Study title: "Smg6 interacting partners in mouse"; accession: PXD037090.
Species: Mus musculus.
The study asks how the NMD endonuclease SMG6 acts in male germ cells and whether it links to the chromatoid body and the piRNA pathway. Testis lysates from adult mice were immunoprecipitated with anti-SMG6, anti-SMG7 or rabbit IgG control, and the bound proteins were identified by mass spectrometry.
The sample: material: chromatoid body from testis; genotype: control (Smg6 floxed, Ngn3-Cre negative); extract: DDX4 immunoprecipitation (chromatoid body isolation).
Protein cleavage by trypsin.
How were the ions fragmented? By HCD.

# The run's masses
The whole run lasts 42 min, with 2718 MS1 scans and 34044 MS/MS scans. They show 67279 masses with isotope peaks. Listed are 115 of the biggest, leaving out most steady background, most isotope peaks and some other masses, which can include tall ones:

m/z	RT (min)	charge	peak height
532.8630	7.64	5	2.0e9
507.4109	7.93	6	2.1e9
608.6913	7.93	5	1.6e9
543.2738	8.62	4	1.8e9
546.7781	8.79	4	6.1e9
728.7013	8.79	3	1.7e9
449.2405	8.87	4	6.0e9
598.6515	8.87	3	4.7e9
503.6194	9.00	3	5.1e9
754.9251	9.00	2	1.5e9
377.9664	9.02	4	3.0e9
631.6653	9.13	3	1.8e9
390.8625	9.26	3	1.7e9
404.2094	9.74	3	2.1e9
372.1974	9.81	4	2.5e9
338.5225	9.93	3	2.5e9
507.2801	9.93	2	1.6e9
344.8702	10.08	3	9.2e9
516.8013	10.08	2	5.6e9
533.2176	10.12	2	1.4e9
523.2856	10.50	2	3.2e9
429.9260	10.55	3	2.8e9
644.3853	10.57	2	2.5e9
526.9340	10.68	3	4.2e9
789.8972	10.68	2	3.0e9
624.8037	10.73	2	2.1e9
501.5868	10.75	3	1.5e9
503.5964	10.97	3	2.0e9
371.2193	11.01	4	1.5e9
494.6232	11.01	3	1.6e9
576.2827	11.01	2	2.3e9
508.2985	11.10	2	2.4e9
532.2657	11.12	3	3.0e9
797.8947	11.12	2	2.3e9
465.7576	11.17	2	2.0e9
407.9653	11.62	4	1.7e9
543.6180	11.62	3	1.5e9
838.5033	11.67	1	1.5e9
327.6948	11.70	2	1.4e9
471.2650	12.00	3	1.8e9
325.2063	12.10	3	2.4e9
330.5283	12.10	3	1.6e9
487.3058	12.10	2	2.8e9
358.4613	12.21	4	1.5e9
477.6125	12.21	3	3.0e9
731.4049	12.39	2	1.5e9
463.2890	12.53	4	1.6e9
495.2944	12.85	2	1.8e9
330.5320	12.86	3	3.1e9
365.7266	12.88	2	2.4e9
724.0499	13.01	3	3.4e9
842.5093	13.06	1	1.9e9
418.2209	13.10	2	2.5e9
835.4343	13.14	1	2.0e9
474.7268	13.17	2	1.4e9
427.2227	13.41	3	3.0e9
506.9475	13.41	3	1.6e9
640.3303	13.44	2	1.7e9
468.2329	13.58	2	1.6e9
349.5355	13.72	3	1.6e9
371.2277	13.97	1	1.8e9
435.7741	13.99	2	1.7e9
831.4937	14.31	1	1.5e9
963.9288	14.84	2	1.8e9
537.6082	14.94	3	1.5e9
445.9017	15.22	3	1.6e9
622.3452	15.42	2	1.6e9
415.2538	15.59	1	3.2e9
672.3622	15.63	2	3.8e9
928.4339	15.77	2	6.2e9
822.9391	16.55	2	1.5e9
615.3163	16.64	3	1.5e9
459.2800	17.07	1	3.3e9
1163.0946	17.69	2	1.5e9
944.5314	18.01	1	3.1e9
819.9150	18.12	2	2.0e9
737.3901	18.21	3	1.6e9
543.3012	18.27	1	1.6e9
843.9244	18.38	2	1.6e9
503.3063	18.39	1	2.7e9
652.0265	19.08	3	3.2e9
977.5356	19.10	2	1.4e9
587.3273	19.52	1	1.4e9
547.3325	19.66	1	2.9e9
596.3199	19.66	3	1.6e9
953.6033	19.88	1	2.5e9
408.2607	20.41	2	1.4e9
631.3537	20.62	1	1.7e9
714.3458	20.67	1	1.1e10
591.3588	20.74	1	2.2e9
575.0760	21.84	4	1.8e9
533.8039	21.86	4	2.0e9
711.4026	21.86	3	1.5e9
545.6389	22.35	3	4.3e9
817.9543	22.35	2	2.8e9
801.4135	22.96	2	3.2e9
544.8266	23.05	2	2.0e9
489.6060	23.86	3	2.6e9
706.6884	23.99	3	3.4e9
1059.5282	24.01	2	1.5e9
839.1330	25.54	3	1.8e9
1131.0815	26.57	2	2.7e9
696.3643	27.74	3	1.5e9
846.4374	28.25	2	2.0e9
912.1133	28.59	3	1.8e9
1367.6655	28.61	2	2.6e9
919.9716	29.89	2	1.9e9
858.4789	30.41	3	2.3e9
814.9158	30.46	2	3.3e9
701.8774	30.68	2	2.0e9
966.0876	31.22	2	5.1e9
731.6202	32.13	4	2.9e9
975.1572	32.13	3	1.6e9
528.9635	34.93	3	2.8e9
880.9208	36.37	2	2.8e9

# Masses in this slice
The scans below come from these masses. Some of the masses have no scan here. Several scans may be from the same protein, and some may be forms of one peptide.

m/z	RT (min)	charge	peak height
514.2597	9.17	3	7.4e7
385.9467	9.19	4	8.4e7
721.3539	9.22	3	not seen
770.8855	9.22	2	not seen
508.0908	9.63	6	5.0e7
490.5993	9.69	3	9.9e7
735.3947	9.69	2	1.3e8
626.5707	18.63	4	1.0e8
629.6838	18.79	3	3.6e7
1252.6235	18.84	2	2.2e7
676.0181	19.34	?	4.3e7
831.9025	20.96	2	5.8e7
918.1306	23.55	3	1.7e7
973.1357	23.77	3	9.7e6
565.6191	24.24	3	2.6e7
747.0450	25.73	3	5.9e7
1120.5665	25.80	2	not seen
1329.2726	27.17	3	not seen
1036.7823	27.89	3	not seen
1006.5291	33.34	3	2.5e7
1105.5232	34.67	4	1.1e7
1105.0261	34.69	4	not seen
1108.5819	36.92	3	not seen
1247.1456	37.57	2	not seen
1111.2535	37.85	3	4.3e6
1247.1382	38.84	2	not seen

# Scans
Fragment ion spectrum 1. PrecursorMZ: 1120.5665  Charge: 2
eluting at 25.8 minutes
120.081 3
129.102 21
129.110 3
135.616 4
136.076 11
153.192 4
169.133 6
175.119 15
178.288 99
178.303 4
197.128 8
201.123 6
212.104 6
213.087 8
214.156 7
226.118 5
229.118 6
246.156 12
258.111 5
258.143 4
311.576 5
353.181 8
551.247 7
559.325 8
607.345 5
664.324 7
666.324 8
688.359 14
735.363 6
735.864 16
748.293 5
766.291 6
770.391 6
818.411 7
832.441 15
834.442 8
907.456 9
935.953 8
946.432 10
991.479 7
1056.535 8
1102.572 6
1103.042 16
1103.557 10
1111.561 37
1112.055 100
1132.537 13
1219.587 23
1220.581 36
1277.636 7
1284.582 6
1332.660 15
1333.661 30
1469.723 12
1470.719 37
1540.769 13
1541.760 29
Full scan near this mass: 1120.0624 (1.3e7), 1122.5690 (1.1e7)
Match: QLQESLAHLSSVEEELAEAR selected as M+1
Assignment confidence: 0.99
From: FYVE and coiled-coil domain-containing protein 1 (Fyco1, Q8VDC1)
Annotation: 1112.06 is parent-17^2+ isotope, 1111.56 is parent-17^2+, 1470.72 is y13 isotope, 1220.58 is y11 isotope, 1333.66 is y12 isotope, 1541.76 is y14 isotope, 1219.59 is y11, 735.86 is y13^2+ isotope, 175.12 is y1, 1332.66 is y12, 688.36 is y6, 1132.54 is y10, 1540.77 is y14, 1469.72 is y13, 246.16 is y2, 946.43 is y8, 907.46 is b8, 559.33 is y5, 353.18 is b3-17, 818.41 is y15-18^2+, 214.16 is a2, 735.36 is y13^2+, 770.39 is b7

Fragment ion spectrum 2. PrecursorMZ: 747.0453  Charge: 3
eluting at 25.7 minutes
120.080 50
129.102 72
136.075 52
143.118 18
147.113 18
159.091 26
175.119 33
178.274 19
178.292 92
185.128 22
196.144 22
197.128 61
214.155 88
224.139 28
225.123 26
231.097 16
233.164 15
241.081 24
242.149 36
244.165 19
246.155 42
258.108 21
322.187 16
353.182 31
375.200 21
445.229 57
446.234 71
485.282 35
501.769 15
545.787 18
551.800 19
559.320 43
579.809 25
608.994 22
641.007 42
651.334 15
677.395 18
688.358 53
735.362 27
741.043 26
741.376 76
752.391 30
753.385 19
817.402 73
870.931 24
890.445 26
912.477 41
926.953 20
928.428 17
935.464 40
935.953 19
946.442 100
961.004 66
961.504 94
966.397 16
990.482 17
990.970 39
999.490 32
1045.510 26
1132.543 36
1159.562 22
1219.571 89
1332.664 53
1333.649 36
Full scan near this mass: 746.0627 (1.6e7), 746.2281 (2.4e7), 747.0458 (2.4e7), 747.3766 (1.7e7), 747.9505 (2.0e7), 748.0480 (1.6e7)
Match: QLQESLAHLSSVEEELAEAR
Assignment confidence: 0.99
From: FYVE and coiled-coil domain-containing protein 1 (Fyco1, Q8VDC1)
Annotation: 946.44 is y8, 1219.57 is y11, 214.16 is a2, 741.38 is parent-17^3+, 817.40 is y7, 446.23 is y4, 445.23 is b8-18^2+, 688.36 is y6, 1332.66 is y12, 559.32 is y5, 246.16 is y2, 935.46 is y17^2+, 990.97 is y18-17^2+, 242.15 is b2, 1132.54 is y10, 175.12 is y1, 999.49 is y18^2+, 353.18 is b3-17, 752.39 is b7-18, 224.14 is b2-18, 735.36 is y13^2+, 890.45 is b8-17, 741.04 is parent-18^3+, 1045.51 is y9, 225.12 is b2-17, 870.93 is y16^2+, 185.13 is int(LA), 375.20 is y3, 258.11 is int(QE), 926.95 is y17-17^2+, 753.39 is b7-17, 928.43 is y8-18, 990.48 is y18-18^2+, 322.19 is int(LAH), 501.77 is b9-18^2+

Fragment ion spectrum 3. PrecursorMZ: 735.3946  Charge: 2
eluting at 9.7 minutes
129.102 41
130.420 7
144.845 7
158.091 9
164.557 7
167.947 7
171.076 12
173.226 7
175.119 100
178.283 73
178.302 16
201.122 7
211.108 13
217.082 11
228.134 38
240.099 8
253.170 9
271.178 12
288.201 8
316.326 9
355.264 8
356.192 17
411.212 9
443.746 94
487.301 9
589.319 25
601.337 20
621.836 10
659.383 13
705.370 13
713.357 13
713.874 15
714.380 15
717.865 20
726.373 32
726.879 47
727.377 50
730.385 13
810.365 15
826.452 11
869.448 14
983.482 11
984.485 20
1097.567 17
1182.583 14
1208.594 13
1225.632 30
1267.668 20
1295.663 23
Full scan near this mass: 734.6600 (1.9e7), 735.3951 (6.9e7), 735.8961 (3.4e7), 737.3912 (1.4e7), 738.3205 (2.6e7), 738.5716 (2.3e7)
Match: VQQLDRENQALR
Assignment confidence: 0.99
From: FYVE and coiled-coil domain-containing protein 1 (Fyco1, Q8VDC1)
Annotation: 175.12 is y1, 443.75 is y7^2+, 727.38 is parent-17^2+ isotope, 726.88 is parent-17^2+, 228.13 is b2, 1225.63 is y10-17, 1295.66 is b11, 601.34 is y5, 984.49 is y8-17, 1267.67 is a11, 1097.57 is y9-17, 356.19 is b3, 869.45 is b7, 1182.58 is b10, 211.11 is b2-17, 713.36 is y6-17, 730.39 is y6, 271.18 is y2-17, 983.48 is b8, 621.84 is y10^2+, 158.09 is y1-17, 487.30 is y4, 288.20 is y2

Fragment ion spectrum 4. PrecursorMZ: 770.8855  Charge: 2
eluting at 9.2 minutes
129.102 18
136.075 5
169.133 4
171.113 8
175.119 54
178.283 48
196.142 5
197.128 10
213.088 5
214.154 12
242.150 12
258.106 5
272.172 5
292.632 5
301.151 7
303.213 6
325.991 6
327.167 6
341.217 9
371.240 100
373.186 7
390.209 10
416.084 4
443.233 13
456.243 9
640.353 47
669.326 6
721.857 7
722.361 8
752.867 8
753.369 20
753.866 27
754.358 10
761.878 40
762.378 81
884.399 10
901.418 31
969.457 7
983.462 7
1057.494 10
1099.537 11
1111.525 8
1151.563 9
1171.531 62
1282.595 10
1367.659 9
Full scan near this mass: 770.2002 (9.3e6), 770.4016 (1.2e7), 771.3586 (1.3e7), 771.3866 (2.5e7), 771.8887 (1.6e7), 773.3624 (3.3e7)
Match: QLMQERDHLSQR
Assignment confidence: 0.99
From: FYVE and coiled-coil domain-containing protein 1 (Fyco1, Q8VDC1)
Annotation: 762.38 is parent-17^2+, 175.12 is y1, 640.35 is y5, 761.88 is parent-18^2+, 901.42 is b7, 214.15 is a2, 242.15 is b2, 390.21 is y3, 884.40 is b7-17, 1282.60 is y10-17, 1151.56 is b9, 456.24 is y7^2+, 373.19 is b3, 258.11 is int(QE)

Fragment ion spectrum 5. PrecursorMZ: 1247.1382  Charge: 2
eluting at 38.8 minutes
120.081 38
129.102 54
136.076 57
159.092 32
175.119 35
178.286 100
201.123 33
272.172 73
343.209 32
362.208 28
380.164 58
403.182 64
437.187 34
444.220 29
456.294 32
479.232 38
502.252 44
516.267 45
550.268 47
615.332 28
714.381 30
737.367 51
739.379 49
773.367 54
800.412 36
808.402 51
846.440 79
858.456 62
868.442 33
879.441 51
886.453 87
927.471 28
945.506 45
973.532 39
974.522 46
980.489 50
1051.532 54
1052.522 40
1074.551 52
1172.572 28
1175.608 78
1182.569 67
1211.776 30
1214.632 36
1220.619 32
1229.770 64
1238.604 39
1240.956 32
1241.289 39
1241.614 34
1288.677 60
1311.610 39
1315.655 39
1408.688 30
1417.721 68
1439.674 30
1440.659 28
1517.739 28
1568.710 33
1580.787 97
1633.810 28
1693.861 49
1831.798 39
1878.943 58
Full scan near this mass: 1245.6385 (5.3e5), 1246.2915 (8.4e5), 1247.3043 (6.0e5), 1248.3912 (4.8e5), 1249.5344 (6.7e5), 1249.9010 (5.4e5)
Match: LSSDIVGQLYELTEVQFDLAPR
Assignment confidence: 0.90
From: FYVE and coiled-coil domain-containing protein 1 (Fyco1, Q8VDC1)
Annotation: 1580.79 is y13, 846.44 is y7, 1175.61 is y10, 272.17 is y2, 1417.72 is y12, 403.18 is b4, 1288.68 is y11, 1878.94 is y16, 136.08 is imm(Y), 1074.55 is y9, 1693.86 is y14, 516.27 is b5, 945.51 is y8, 120.08 is imm(F), 800.41 is b8, 175.12 is y1, 201.12 is b2, 456.29 is y4, 343.21 is y3, 615.33 is b6

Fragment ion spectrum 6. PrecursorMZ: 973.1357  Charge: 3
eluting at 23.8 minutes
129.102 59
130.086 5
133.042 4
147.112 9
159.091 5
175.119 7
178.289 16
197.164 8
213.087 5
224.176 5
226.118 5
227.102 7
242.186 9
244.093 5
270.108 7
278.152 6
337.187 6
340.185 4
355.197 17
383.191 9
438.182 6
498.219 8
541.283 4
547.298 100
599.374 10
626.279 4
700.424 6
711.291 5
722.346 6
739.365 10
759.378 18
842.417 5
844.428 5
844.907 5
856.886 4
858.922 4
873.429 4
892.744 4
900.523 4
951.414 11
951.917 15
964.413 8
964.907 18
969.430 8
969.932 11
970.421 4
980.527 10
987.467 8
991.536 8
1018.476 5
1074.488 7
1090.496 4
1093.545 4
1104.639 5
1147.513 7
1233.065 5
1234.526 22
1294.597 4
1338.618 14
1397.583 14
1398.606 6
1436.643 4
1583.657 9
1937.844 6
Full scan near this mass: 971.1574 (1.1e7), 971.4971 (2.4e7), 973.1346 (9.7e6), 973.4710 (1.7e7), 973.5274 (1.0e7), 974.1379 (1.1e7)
Match: KLPDGIDQLPEKWYC(cam)SNNPDPQFR
Assignment confidence: 0.99
From: MORC family CW-type zinc finger protein 3 (Morc3, F7BJB9)
Annotation: 547.30 is y4, 1234.53 is y10, 759.38 is y6, 355.20 is int(PEK), 1397.58 is y11, 1338.62 is y22^2+, 969.93 is y15^2+ isotope, 980.53 is b9, 383.19 is int(LPDG), 1583.66 is y12, 242.19 is b2, 498.22 is int(PDGID), 969.43 is y15^2+, 987.47 is y8, 270.11 is int(PDG), 175.12 is y1, 1147.51 is y18^2+, 1074.49 is y9, 227.10 is int(PE), 337.19 is int(PEK-18), 1937.84 is y15, 224.18 is b2-18, 159.09 is imm(W), 226.12 is int(PQ), 244.09 is int(DQ), 213.09 is int(PD), 970.42 is y8-17, 873.43 is y7, 892.74 is y22^3+, 340.19 is int(LPE), 133.04 is imm(C(cam)), 626.28 is int(PDGIDQ)

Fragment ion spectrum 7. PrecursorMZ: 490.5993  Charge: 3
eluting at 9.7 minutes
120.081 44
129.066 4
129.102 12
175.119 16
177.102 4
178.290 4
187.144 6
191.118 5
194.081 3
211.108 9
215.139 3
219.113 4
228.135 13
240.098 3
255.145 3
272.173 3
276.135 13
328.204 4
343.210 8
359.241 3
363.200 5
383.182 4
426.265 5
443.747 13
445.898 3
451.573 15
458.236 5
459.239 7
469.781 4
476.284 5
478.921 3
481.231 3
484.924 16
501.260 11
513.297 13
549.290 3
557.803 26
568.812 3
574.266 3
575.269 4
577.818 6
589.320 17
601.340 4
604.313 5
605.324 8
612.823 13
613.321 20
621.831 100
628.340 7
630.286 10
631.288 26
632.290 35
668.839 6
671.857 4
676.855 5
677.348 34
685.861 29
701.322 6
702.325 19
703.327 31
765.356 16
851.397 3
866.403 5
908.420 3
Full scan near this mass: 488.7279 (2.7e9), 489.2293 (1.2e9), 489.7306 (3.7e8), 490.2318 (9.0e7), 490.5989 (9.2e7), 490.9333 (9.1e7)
The same neutral mass as scan 3, in a different charge state and at about the same time. Recurring here: scan 3's b2, y1, y5, y7^2+ and y10^2+.
Match: VQQLDRENQALR
Assignment confidence: 0.99
From: FYVE and coiled-coil domain-containing protein 1 (Fyco1, Q8VDC1)
Annotation: 621.83 is y10^2+, 677.35 is y11-17^2+, 685.86 is y11^2+, 557.80 is y9^2+, 613.32 is y10-17^2+, 484.92 is parent-17^3+, 175.12 is y1, 228.14 is b2, 443.75 is y7^2+, 612.82 is y10-18^2+, 501.26 is y8^2+, 211.11 is b2-17, 676.86 is y11-18^2+, 601.34 is y5, 359.24 is y3, 549.29 is y9-17^2+

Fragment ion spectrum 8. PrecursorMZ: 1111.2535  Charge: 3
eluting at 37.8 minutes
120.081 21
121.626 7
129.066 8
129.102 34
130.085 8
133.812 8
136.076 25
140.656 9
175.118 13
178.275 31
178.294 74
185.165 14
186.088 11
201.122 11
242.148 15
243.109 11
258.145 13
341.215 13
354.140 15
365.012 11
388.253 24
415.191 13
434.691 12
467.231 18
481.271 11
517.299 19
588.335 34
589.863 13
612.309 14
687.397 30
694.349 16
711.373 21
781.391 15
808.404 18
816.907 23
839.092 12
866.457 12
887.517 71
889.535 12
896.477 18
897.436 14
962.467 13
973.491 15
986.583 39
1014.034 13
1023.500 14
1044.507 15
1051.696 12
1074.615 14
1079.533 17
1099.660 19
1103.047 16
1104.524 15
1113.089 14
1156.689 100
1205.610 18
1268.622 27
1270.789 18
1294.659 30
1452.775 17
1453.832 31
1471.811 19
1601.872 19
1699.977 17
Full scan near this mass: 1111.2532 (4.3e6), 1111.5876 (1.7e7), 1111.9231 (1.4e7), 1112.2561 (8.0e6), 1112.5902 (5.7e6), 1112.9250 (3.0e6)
Match: QGGQLQVEKEMGYLAVEDSIGLVSLVAELQK
Assignment confidence: 0.99
From: FYVE and coiled-coil domain-containing protein 1 (Fyco1, Q8VDC1)
Annotation: 1156.69 is y11, 887.52 is y8, 986.58 is y9, 588.34 is y5, 129.10 is y1-18, 1453.83 is y14-18, 687.40 is y6, 136.08 is imm(Y), 388.25 is y3, 816.91 is b15^2+, 711.37 is b7, 1471.81 is y14, 1099.66 is y10, 517.30 is y4, 808.40 is b15-17^2+, 467.23 is b5-17, 1079.53 is b10-18, 1699.98 is y16, 694.35 is b7-17, 242.15 is int(QL), 354.14 is b4-17, 781.39 is b14^2+, 612.31 is b6, 258.15 is y2-17, 341.22 is int(LQV), 866.46 is b16^2+, 201.12 is int(SI), 243.11 is b3, 186.09 is b2, 130.09 is y1-17

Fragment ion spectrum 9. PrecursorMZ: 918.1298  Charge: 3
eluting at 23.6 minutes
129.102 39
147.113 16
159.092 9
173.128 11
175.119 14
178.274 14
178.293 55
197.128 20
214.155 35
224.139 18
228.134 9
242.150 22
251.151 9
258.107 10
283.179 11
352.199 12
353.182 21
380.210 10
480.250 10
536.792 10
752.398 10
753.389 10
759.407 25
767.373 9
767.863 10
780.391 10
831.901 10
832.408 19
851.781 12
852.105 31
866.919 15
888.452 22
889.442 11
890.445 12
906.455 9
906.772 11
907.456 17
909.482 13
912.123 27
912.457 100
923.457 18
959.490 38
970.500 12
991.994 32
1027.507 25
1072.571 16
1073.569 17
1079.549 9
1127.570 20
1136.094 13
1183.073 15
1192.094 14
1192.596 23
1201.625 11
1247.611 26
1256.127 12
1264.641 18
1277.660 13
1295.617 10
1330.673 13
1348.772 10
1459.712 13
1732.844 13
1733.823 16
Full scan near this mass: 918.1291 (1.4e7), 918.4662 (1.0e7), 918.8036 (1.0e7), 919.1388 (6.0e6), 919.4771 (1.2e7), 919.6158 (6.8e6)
Relative to scan 2, the neutral mass is about 513.25 Da heavier. Recurring here: scan 2's b2. Moved by the same mass: that scan's y2 to 759.41 (y6 here), y3 to 888.45 (y7 here), y4 to 959.49 (y8 here), y5 to 1072.57 (y9 here), y6 to 1201.63 (y10 here).
Match: QLQESLAHLSSVEEELAEARQQEK
Assignment confidence: 0.99
From: FYVE and coiled-coil domain-containing protein 1 (Fyco1, Q8VDC1)
Annotation: 912.46 is parent-17^3+, 129.10 is y1-18, 959.49 is y8, 214.16 is a2, 991.99 is y17^2+, 912.12 is parent-18^3+, 1247.61 is y22-17^2+, 759.41 is y6, 1027.51 is y18^2+, 1192.60 is y21^2+ isotope, 242.15 is b2, 888.45 is y7, 353.18 is b3-17, 1127.57 is y20^2+, 832.41 is b15-17^2+, 224.14 is b2-18, 923.46 is y16^2+, 907.46 is b8, 1073.57 is y9 isotope, 1072.57 is y9, 147.11 is y1, 1183.07 is y21-18^2+, 866.92 is y15^2+, 1192.09 is y21^2+, 1732.84 is y15, 1330.67 is y11, 1459.71 is y12, 352.20 is b3-18, 1256.13 is y22^2+, 890.45 is b8-17, 1201.63 is y10, 889.44 is b8-18, 258.11 is int(QE), 380.21 is y6^2+, 752.40 is b7-18, 767.86 is b14-17^2+, 480.25 is y8^2+, 536.79 is y9^2+, 831.90 is b15-18^2+, 753.39 is b7-17, 767.37 is b14-18^2+, 251.15 is int(HL)

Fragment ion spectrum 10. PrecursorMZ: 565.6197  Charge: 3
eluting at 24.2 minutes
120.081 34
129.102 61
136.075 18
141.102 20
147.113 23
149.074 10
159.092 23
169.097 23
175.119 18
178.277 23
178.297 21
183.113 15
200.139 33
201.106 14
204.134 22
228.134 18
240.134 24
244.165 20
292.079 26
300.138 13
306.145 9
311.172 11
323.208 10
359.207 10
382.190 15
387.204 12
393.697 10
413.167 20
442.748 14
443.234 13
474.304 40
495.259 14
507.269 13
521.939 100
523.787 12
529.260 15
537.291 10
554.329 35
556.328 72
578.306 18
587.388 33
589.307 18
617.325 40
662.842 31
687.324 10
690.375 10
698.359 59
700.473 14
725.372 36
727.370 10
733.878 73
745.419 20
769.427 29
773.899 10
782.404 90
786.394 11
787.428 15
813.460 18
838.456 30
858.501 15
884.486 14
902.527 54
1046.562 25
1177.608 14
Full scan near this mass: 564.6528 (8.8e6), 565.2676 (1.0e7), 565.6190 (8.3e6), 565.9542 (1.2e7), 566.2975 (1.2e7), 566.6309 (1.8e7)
Match: MPAAFMGMLKGENLGK
Assignment confidence: 0.99
From: Prostaglandin reductase 1 (Ptgr1, Q91YR9)
Annotation: 521.94 is y15^3+, 782.40 is y15^2+, 733.88 is y14^2+, 129.10 is y1-18, 698.36 is y13^2+, 617.33 is y6, 725.37 is y14-17^2+, 120.08 is imm(F), 662.84 is y12^2+, 1046.56 is y10, 240.13 is int(PAA), 147.11 is y1, 204.13 is y2, 745.42 is y7, 589.31 is y11^2+, 858.50 is y8, 201.11 is a2, 1177.61 is y11, 300.14 is b3, 523.79 is y10^2+, 387.20 is int(PAAF)
Probably mixed in: QVSDLISVLR/2 at m/z 565.33, with 175.12 is y1, 228.13 is b2, 474.30 is y4, 587.39 is y5, 700.47 is y6, 902.53 is y8

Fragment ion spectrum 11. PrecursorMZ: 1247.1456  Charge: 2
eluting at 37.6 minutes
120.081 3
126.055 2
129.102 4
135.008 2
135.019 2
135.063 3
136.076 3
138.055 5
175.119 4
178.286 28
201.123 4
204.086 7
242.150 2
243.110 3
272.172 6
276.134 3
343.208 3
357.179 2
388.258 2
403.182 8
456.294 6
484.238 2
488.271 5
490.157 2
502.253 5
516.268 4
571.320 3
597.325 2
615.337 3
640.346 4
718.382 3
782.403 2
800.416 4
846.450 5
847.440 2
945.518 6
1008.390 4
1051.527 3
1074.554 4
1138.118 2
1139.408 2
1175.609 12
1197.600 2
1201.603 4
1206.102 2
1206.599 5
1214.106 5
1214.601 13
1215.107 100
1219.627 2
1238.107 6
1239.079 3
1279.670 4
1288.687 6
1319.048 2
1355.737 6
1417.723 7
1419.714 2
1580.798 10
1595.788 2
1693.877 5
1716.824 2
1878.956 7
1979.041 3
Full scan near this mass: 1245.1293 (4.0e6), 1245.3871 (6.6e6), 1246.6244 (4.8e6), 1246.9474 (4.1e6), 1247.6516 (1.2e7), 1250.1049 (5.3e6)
Same precursor as scan 5. Recurring here: that scan's y8, y9, y10, y11, y12, y13, y14 and y16.
Match: LSSDIVGQLYELTEVQFDLAPR
Assignment confidence: 0.99
From: FYVE and coiled-coil domain-containing protein 1 (Fyco1, Q8VDC1)
Annotation: 1175.61 is y10, 1580.80 is y13, 403.18 is b4, 1878.96 is y16, 1417.72 is y12, 456.29 is y4, 1288.69 is y11, 945.52 is y8, 272.17 is y2, 1693.88 is y14, 846.45 is y7, 488.27 is a5, 516.27 is b5, 1074.55 is y9, 175.12 is y1, 800.42 is b8, 201.12 is b2, 343.21 is y3, 136.08 is imm(Y), 615.34 is b6, 571.32 is y5, 718.38 is y6, 120.08 is imm(F), 597.33 is b6-18, 357.18 is int(EVQ), 782.40 is b8-18, 847.44 is y14^2+

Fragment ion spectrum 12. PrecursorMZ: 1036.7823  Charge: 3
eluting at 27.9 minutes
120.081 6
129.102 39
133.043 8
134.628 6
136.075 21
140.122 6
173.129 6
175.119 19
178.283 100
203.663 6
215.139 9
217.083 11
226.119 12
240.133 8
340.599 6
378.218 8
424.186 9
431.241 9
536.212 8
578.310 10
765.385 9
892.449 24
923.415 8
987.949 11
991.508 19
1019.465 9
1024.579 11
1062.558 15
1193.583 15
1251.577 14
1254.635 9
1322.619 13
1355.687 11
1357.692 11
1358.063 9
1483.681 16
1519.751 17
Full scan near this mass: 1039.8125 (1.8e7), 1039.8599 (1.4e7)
Match: SEC(cam)SQASC(cam)TESKSEVDEMAVQLDDVFR selected as M+1
Assignment confidence: 0.90
From: MORC family CW-type zinc finger protein 3 (Morc3, F7BJB9)
Annotation: 892.45 is y7, 175.12 is y1, 991.51 is y8, 1062.56 is y9, 1193.58 is y10, 1322.62 is y11, 217.08 is b2, 133.04 is imm(C(cam)), 120.08 is imm(F)

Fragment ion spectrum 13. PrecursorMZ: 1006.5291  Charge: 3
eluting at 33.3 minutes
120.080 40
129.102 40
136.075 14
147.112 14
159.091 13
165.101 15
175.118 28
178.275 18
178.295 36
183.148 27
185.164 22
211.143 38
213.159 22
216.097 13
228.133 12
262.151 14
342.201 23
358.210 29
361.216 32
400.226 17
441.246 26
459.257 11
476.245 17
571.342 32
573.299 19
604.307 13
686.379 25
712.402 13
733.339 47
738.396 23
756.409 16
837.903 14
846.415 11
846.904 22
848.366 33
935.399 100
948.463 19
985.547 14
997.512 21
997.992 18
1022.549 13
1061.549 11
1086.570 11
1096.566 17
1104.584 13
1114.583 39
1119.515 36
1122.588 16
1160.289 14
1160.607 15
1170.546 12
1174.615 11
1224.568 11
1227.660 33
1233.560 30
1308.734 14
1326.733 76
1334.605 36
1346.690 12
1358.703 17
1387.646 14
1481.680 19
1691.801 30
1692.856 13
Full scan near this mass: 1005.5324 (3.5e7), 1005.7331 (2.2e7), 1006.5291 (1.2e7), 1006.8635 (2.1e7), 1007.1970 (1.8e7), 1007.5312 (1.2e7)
Match: VLELDSVKTEIVPLFTNLASDEQDSVR
Assignment confidence: 0.99
From: Serine/threonine-protein phosphatase 2A 65 kDa regulatory subunit A beta isoform (Ppp2r1b, Q7TNP2)
Annotation: 935.40 is y8, 1326.73 is b12, 733.34 is y6, 120.08 is imm(F), 1114.58 is b10, 211.14 is int(PL), 1119.52 is y10, 1334.61 is y12, 848.37 is y7, 1227.66 is b11, 361.22 is y3, 1691.80 is y15, 1233.56 is y11, 358.21 is int(PLF), 175.12 is y1, 183.15 is int(PL-28), 686.38 is int(PLFTNL), 738.40 is b7-18, 342.20 is b3, 213.16 is b2, 185.16 is a2, 1481.68 is y13, 573.30 is int(PLFTN), 1096.57 is b10-18, 476.25 is y4, 1122.59 is y20-18^2+, 756.41 is b7, 985.55 is b9, 1308.73 is b12-18, 837.90 is y15-17^2+, 712.40 is b13^2+, 216.10 is int(TN), 604.31 is y5, 228.13 is int(NL), 459.26 is int(PLFT), 846.42 is y15^2+

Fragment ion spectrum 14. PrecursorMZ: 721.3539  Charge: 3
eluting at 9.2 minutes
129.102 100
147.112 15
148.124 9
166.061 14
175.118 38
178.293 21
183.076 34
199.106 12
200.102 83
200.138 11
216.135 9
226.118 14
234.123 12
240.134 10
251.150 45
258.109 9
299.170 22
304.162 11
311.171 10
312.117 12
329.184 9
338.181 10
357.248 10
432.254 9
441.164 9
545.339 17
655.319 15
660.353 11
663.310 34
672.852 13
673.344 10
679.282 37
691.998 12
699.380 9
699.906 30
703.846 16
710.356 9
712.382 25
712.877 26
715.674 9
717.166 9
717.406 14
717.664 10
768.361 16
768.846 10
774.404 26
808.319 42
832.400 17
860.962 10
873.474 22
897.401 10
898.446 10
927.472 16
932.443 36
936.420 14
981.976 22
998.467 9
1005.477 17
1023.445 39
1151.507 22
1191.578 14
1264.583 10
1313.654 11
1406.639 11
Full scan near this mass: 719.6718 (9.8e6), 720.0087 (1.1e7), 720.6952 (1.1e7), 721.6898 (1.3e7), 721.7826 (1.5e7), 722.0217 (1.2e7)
Match: AQVAEKEAALQSKESEC(cam)QR
Assignment confidence: 0.99
From: FYVE and coiled-coil domain-containing protein 1 (Fyco1, Q8VDC1)
Annotation: 200.10 is b2, 808.32 is y6, 1023.45 is y8, 175.12 is y1, 679.28 is y5, 932.44 is y16^2+, 183.08 is b2-17, 981.98 is y17^2+, 299.17 is b3, 1151.51 is y9, 832.40 is y14^2+, 703.85 is y12^2+, 768.36 is y13^2+, 936.42 is y7, 1264.58 is y10, 898.45 is b9, 715.67 is parent-17^3+

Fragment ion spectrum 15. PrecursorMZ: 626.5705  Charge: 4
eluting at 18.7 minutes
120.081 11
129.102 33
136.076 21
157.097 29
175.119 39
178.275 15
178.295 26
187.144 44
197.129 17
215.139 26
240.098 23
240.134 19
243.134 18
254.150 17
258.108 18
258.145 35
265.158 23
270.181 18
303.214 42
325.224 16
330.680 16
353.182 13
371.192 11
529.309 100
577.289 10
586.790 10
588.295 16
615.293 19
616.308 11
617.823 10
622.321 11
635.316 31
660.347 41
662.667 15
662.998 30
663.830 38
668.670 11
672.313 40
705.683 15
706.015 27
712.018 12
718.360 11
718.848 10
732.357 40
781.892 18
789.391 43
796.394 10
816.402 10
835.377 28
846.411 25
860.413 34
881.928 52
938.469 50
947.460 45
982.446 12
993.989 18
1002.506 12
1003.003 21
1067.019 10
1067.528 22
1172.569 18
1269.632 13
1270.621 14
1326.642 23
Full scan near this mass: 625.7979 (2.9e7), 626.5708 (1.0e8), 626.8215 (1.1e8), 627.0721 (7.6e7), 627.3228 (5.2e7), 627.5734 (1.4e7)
Match: VGTLEQLAEVHGPPQSAEMPEKR
Assignment confidence: 0.99
From: FYVE and coiled-coil domain-containing protein 1 (Fyco1, Q8VDC1)
Annotation: 529.31 is y4, 881.93 is y16^2+, 938.47 is y17^2+, 947.46 is y8, 187.14 is int(TL-28), 789.39 is y6, 303.21 is y2, 660.35 is y5, 732.36 is y13^2+, 175.12 is y1, 663.83 is y12^2+, 258.15 is b3, 129.10 is a2, 635.32 is y11^2+, 157.10 is b2, 215.14 is int(TL), 846.41 is y15^2+, 1326.64 is y12, 265.16 is y4^2+, 240.10 is int(EQ-18), 1067.53 is y19^2+ isotope, 1003.00 is y18^2+ isotope, 240.13 is b3-18, 781.89 is y14^2+, 1172.57 is y10, 243.13 is int(LE), 993.99 is y18-17^2+, 258.11 is int(EQ), 197.13 is int(TL-18), 588.30 is y16^3+, 330.68 is y5^2+, 1269.63 is y11, 353.18 is int(LEQ-18), 1002.51 is y18^2+, 371.19 is int(LEQ), 668.67 is y18^3+, 622.32 is parent-17^4+, 1067.02 is y19^2+, 586.79 is y10^2+, 617.82 is b12^2+
Probably mixed in: GVLFYGPPGC(cam)GK/2 at m/z 626.31, with 270.18 is b3, 615.29 is y6, 672.31 is y7, 835.38 is y8, 982.45 is y9

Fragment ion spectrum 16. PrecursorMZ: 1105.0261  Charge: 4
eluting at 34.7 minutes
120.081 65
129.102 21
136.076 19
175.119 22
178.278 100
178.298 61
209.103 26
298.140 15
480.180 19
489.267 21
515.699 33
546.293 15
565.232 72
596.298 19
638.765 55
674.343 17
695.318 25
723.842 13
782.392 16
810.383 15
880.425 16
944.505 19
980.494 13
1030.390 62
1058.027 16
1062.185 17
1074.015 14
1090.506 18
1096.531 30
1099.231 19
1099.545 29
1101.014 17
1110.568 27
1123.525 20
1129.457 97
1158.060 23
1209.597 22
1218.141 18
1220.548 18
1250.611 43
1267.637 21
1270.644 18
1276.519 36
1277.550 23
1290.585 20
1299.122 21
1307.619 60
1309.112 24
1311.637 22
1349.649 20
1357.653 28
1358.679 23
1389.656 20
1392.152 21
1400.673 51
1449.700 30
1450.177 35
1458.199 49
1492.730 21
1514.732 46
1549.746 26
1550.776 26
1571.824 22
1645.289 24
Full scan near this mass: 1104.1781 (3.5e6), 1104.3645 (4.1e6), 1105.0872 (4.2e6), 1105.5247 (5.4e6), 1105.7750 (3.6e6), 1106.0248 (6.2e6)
Match: C(cam)HQSTETDAVFLLDSVNGQAESLDHLGSQYQQALQEIER
Assignment confidence: 0.90
From: MORC family CW-type zinc finger protein 3 (Morc3, F7BJB9)
Annotation: 1129.46 is b10, 565.23 is b10^2+, 120.08 is imm(F), 1030.39 is b9, 1307.62 is y23^2+, 638.77 is b11^2+, 1400.67 is y25^2+, 1458.20 is y26^2+, 1514.73 is y27^2+, 1250.61 is y22^2+, 1276.52 is b11, 515.70 is b9^2+, 1449.70 is y26-17^2+, 1549.75 is y13, 695.32 is b12^2+, 1158.06 is y20^2+, 175.12 is y1, 1392.15 is y25-17^2+, 1492.73 is y12, 489.27 is int(FLLD), 1299.12 is y23-17^2+, 136.08 is imm(Y), 480.18 is b8^2+, 674.34 is y5, 1058.03 is y18^2+, 546.29 is y4

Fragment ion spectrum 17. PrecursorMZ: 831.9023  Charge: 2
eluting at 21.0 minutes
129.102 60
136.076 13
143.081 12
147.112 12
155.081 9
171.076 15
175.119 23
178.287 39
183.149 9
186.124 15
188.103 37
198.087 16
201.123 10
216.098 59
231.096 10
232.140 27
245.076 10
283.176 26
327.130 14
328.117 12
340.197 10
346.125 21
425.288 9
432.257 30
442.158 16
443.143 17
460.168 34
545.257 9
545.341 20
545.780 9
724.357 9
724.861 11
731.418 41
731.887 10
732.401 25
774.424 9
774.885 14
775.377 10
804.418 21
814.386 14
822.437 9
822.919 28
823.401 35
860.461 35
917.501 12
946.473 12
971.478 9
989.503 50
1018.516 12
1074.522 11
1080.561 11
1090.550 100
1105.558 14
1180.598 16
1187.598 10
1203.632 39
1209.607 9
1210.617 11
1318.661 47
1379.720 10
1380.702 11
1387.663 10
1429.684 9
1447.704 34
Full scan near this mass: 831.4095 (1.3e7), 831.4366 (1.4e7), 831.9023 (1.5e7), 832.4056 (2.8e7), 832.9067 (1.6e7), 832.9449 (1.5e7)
Match: NTEDLTEEWLREK
Assignment confidence: 0.99
From: Glia maturation factor beta (Gmfb, Q9CQI3)
Annotation: 1090.55 is y8, 129.10 is y1-18, 216.10 is b2, 989.50 is y7, 1318.66 is y10, 731.42 is y5, 1203.63 is y9, 188.10 is a2, 860.46 is y6, 460.17 is b4, 1447.70 is y11, 432.26 is y3, 346.13 is int(TED), 545.34 is y4, 443.14 is b4-17, 442.16 is b4-18, 198.09 is b2-18, 327.13 is b3-18, 774.89 is y12^2+, 147.11 is y1, 328.12 is b3-17, 724.86 is y11^2+ isotope, 245.08 is int(ED), 231.10 is int(TE), 724.36 is y11^2+, 545.78 is y8^2+, 1429.68 is y11-18

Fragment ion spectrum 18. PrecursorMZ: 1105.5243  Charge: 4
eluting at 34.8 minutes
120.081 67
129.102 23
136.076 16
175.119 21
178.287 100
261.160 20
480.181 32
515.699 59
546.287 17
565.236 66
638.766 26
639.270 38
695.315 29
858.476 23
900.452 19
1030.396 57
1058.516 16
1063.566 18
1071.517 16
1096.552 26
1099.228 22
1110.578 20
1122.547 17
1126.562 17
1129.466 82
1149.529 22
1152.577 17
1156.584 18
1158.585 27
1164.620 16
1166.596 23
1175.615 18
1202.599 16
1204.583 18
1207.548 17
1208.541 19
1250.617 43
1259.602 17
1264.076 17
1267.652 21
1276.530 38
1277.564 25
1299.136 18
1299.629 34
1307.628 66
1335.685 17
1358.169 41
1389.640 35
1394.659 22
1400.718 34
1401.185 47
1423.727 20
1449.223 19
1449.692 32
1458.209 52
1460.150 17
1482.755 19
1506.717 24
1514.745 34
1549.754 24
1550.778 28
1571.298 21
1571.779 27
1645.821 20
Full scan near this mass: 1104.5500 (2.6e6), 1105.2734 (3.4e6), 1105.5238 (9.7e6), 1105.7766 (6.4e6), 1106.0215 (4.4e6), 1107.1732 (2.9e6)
Match: C(cam)HQSTETDAVFLLDSVNGQAESLDHLGSQYQQALQEIER selected as M+2
Assignment confidence: 0.90
From: MORC family CW-type zinc finger protein 3 (Morc3, F7BJB9)
Annotation: 1129.47 is b10, 120.08 is imm(F), 565.24 is b10^2+, 1307.63 is y23^2+, 515.70 is b9^2+, 1030.40 is b9, 1458.21 is y26^2+, 1250.62 is y22^2+, 639.27 is b11^2+ isotope, 1276.53 is b11, 1514.75 is y27^2+, 1299.63 is y23-17^2+ isotope, 480.18 is b8^2+, 1449.69 is y26-17^2+, 695.32 is b12^2+, 638.77 is b11^2+, 1549.75 is y13, 858.48 is y7, 175.12 is y1, 1571.30 is y28^2+, 261.16 is int(FL), 1645.82 is y14-17, 900.45 is y15^2+, 1299.14 is y23-17^2+, 546.29 is y4, 1122.55 is y19^2+, 136.08 is imm(Y)

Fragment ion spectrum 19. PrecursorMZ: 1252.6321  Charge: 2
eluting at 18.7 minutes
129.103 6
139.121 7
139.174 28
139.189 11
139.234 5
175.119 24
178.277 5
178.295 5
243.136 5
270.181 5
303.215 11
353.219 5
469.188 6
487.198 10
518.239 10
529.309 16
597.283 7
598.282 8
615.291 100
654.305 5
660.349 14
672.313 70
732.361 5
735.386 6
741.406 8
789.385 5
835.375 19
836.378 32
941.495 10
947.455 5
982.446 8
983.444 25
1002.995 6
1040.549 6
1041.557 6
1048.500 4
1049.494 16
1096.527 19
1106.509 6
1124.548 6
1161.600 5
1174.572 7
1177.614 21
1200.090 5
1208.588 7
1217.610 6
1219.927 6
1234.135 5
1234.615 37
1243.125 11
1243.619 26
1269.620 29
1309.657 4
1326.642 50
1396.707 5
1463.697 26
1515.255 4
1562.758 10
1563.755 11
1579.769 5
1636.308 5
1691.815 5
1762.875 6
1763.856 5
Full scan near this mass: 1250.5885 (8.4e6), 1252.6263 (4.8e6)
Match: VGTLEQLAEVHGPPQSAEMPEKR selected as M+1
Assignment confidence: 0.98
From: FYVE and coiled-coil domain-containing protein 1 (Fyco1, Q8VDC1)
Annotation: 1326.64 is y12, 1269.62 is y11, 1463.70 is y13, 1243.62 is parent-17^2+, 175.12 is y1, 1177.61 is b11, 529.31 is y4, 660.35 is y5, 1243.13 is parent-18^2+, 1563.76 is y14 isotope, 303.22 is y2, 941.50 is b9, 1562.76 is y14, 741.41 is b7, 1762.88 is y16, 1217.61 is b12-17, 129.10 is a2, 1041.56 is b10 isotope, 1040.55 is b10, 1691.82 is y15, 732.36 is y13^2+, 947.46 is y8, 353.22 is b4-18, 789.39 is y6

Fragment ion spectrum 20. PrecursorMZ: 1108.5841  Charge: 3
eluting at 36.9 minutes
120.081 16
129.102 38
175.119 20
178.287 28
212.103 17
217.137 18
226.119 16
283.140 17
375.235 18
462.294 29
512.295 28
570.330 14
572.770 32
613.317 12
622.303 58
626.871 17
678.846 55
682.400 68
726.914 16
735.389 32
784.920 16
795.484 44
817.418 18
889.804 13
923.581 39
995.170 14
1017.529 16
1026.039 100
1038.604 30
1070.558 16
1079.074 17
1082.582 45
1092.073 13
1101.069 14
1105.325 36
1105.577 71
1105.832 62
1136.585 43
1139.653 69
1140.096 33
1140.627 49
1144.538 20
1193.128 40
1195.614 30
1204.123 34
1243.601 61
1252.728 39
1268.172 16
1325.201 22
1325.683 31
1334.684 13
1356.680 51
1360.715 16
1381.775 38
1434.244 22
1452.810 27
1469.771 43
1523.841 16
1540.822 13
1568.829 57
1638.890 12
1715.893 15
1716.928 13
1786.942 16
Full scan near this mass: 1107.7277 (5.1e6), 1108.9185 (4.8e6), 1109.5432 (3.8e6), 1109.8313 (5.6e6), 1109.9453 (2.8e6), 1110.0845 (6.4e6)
Match: TLGPANLPLAQRQQYNSLLSNMSRIYSTGK selected as M+2
Assignment confidence: 0.50
Also possible: another sequence or form 0.50
From: Angiotensin-converting enzyme (Ace, P09470), if the peptide is right
Annotation: 1243.60 is y11, 622.30 is y11^2+, 678.85 is y12^2+, 1356.68 is y12, 1469.77 is y13, 129.10 is y1-18, 735.39 is y13^2+, 1017.53 is y27^3+

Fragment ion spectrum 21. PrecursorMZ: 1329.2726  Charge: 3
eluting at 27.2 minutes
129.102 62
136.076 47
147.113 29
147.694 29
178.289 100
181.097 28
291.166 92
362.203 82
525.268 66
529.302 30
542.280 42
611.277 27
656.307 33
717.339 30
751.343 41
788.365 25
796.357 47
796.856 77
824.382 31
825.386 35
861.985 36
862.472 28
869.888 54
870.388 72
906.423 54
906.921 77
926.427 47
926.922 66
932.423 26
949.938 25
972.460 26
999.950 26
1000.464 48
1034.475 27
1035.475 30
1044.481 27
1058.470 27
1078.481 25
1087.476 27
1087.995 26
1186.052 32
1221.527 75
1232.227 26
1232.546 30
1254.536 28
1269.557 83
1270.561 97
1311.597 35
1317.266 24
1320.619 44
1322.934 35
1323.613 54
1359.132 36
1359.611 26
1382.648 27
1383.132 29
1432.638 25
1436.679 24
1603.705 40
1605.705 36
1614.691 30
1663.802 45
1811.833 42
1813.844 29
Match: YQHDDGRVSYPLC(cam)FIFSSPVGC(cam)KPEQQMMYAGSK selected as M+3
Assignment confidence: 0.80
Also possible: another sequence or form 0.20
From: Glia maturation factor beta (Gmfb, Q9CQI3), if the peptide is right
Annotation: 1270.56 is y11 isotope, 291.17 is y3, 1269.56 is y11, 362.20 is y4, 796.86 is b13^2+ isotope, 1221.53 is b10, 870.39 is b14^2+ isotope, 926.92 is b15^2+ isotope, 525.27 is y5, 129.10 is y1-18, 869.89 is b14^2+, 796.36 is b13^2+, 926.43 is b15^2+, 136.08 is imm(Y), 656.31 is y6, 1614.69 is y14, 147.11 is y1, 1058.47 is b9, 611.28 is b10^2+, 1034.48 is b17-18^2+, 999.95 is b16^2+, 1078.48 is b18-17^2+

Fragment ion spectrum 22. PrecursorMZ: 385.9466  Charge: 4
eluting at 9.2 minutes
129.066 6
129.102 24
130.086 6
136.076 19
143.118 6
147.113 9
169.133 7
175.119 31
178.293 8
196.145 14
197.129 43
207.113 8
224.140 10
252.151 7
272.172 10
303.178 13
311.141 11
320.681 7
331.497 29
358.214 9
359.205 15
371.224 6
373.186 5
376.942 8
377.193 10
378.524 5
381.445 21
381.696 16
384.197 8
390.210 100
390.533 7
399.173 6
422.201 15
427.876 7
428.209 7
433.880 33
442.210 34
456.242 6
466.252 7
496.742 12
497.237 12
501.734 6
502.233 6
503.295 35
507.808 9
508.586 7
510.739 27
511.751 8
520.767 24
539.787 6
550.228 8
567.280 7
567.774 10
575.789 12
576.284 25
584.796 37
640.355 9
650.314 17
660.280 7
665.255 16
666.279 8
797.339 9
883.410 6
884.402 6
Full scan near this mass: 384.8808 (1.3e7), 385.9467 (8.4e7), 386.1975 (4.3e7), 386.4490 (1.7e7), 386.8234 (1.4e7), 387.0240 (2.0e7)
The same neutral mass as scan 4, in a different charge state and at about the same time. Recurring here: that scan's y1, y3, y5 and y7^2+.
Match: QLMQERDHLSQR
Assignment confidence: 0.99
From: FYVE and coiled-coil domain-containing protein 1 (Fyco1, Q8VDC1)
Annotation: 390.21 is y3, 584.80 is y9^2+, 503.30 is y4, 442.21 is b7-18^2+, 433.88 is y10^3+, 175.12 is y1, 510.74 is b8-18^2+, 576.28 is b9^2+, 520.77 is y8^2+, 381.45 is parent-18^4+, 650.31 is y10^2+, 381.70 is parent-18^4+ isotope, 303.18 is y2, 575.79 is y9-18^2+, 224.14 is b2-18, 567.77 is b9-17^2+, 640.36 is y5, 320.68 is y5^2+, 567.28 is b9-18^2+, 252.15 is y4^2+, 883.41 is b7-18, 456.24 is y7^2+, 884.40 is b7-17, 502.23 is int(LMQE)

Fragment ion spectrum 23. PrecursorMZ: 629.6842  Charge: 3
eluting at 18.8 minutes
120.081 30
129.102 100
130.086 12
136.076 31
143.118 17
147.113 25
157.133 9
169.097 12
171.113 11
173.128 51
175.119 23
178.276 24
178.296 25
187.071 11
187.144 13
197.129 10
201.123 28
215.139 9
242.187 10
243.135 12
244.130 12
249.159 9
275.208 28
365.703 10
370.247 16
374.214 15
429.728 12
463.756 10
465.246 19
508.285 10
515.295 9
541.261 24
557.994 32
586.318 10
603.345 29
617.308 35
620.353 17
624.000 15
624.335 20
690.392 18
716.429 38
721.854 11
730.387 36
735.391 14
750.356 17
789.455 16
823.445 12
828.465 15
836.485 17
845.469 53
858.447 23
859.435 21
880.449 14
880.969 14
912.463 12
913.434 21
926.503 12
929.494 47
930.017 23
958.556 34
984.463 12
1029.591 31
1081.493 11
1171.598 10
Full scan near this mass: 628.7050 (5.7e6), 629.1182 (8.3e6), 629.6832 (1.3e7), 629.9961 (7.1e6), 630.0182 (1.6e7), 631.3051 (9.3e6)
Match: KLQSC(cam)LQALELNVDKK
Assignment confidence: 0.99
From: FYVE and coiled-coil domain-containing protein 1 (Fyco1, Q8VDC1)
Annotation: 129.10 is y1-18, 845.47 is y7, 929.49 is b8, 716.43 is y6, 730.39 is b6, 617.31 is b5, 958.56 is y8, 1029.59 is y9, 603.35 is y5, 275.21 is y2, 147.11 is y1, 858.45 is b7, 624.34 is parent-17^3+ isotope, 465.25 is b8^2+, 370.25 is b3, 624.00 is parent-17^3+, 823.45 is y14^2+, 130.09 is y1-17, 429.73 is b7^2+, 912.46 is b8-17, 1171.60 is b10, 586.32 is b10^2+, 365.70 is b6^2+, 242.19 is b2, 515.30 is y9^2+

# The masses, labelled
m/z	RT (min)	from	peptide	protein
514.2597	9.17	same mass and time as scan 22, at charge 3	QLMQERDHLSQR	Fyco1
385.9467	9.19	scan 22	QLMQERDHLSQR	Fyco1
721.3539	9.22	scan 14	AQVAEKEAALQSKESEC(cam)QR	Fyco1
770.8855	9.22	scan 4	QLMQERDHLSQR	Fyco1
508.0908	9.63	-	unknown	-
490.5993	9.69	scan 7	VQQLDRENQALR	Fyco1
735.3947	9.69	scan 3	VQQLDRENQALR	Fyco1
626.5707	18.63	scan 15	VGTLEQLAEVHGPPQSAEMPEKR	Fyco1
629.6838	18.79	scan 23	KLQSC(cam)LQALELNVDKK	Fyco1
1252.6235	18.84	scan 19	VGTLEQLAEVHGPPQSAEMPEKR selected as M+1	Fyco1
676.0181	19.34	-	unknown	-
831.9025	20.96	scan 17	NTEDLTEEWLREK	Gmfb
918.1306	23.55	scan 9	QLQESLAHLSSVEEELAEARQQEK	Fyco1
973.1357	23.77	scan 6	KLPDGIDQLPEKWYC(cam)SNNPDPQFR	Morc3
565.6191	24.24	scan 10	MPAAFMGMLKGENLGK	Ptgr1
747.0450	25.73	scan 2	QLQESLAHLSSVEEELAEAR	Fyco1
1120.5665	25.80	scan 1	QLQESLAHLSSVEEELAEAR selected as M+1	Fyco1
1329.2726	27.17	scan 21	YQHDDGRVSYPLC(cam)FIFSSPVGC(cam)KPEQQMMYAGSK selected as M+3 (uncertain)	Gmfb, if the peptide is right
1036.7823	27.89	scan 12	SEC(cam)SQASC(cam)TESKSEVDEMAVQLDDVFR selected as M+1	Morc3
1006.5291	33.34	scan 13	VLELDSVKTEIVPLFTNLASDEQDSVR	Ppp2r1b
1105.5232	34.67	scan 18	C(cam)HQSTETDAVFLLDSVNGQAESLDHLGSQYQQALQEIER selected as M+2	Morc3
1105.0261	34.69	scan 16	C(cam)HQSTETDAVFLLDSVNGQAESLDHLGSQYQQALQEIER	Morc3
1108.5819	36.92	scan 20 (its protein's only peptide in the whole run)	TLGPANLPLAQRQQYNSLLSNMSRIYSTGK selected as M+2 (uncertain)	Ace, if the peptide is right (rests on one peptide)
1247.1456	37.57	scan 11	LSSDIVGQLYELTEVQFDLAPR	Fyco1
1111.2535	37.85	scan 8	QGGQLQVEKEMGYLAVEDSIGLVSLVAELQK	Fyco1
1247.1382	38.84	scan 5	LSSDIVGQLYELTEVQFDLAPR	Fyco1

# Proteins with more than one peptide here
- Scans 1, 2, 3, 4, 5, 7, 8, 9, 11, 14, 15, 19, 22 and 23: 9 peptides of FYVE and coiled-coil domain-containing protein 1 (Fyco1, Q8VDC1). These scans cover residues 146-167, 253-264, 270-300, 311-326, 463-486, 529-563 and 657-675 of its 1437 residues.
- Scans 6, 12, 16 and 18: 3 peptides of MORC family CW-type zinc finger protein 3 (Morc3, F7BJB9). These scans cover residues 421-444, 747-785 and 798-824 of its 942 residues.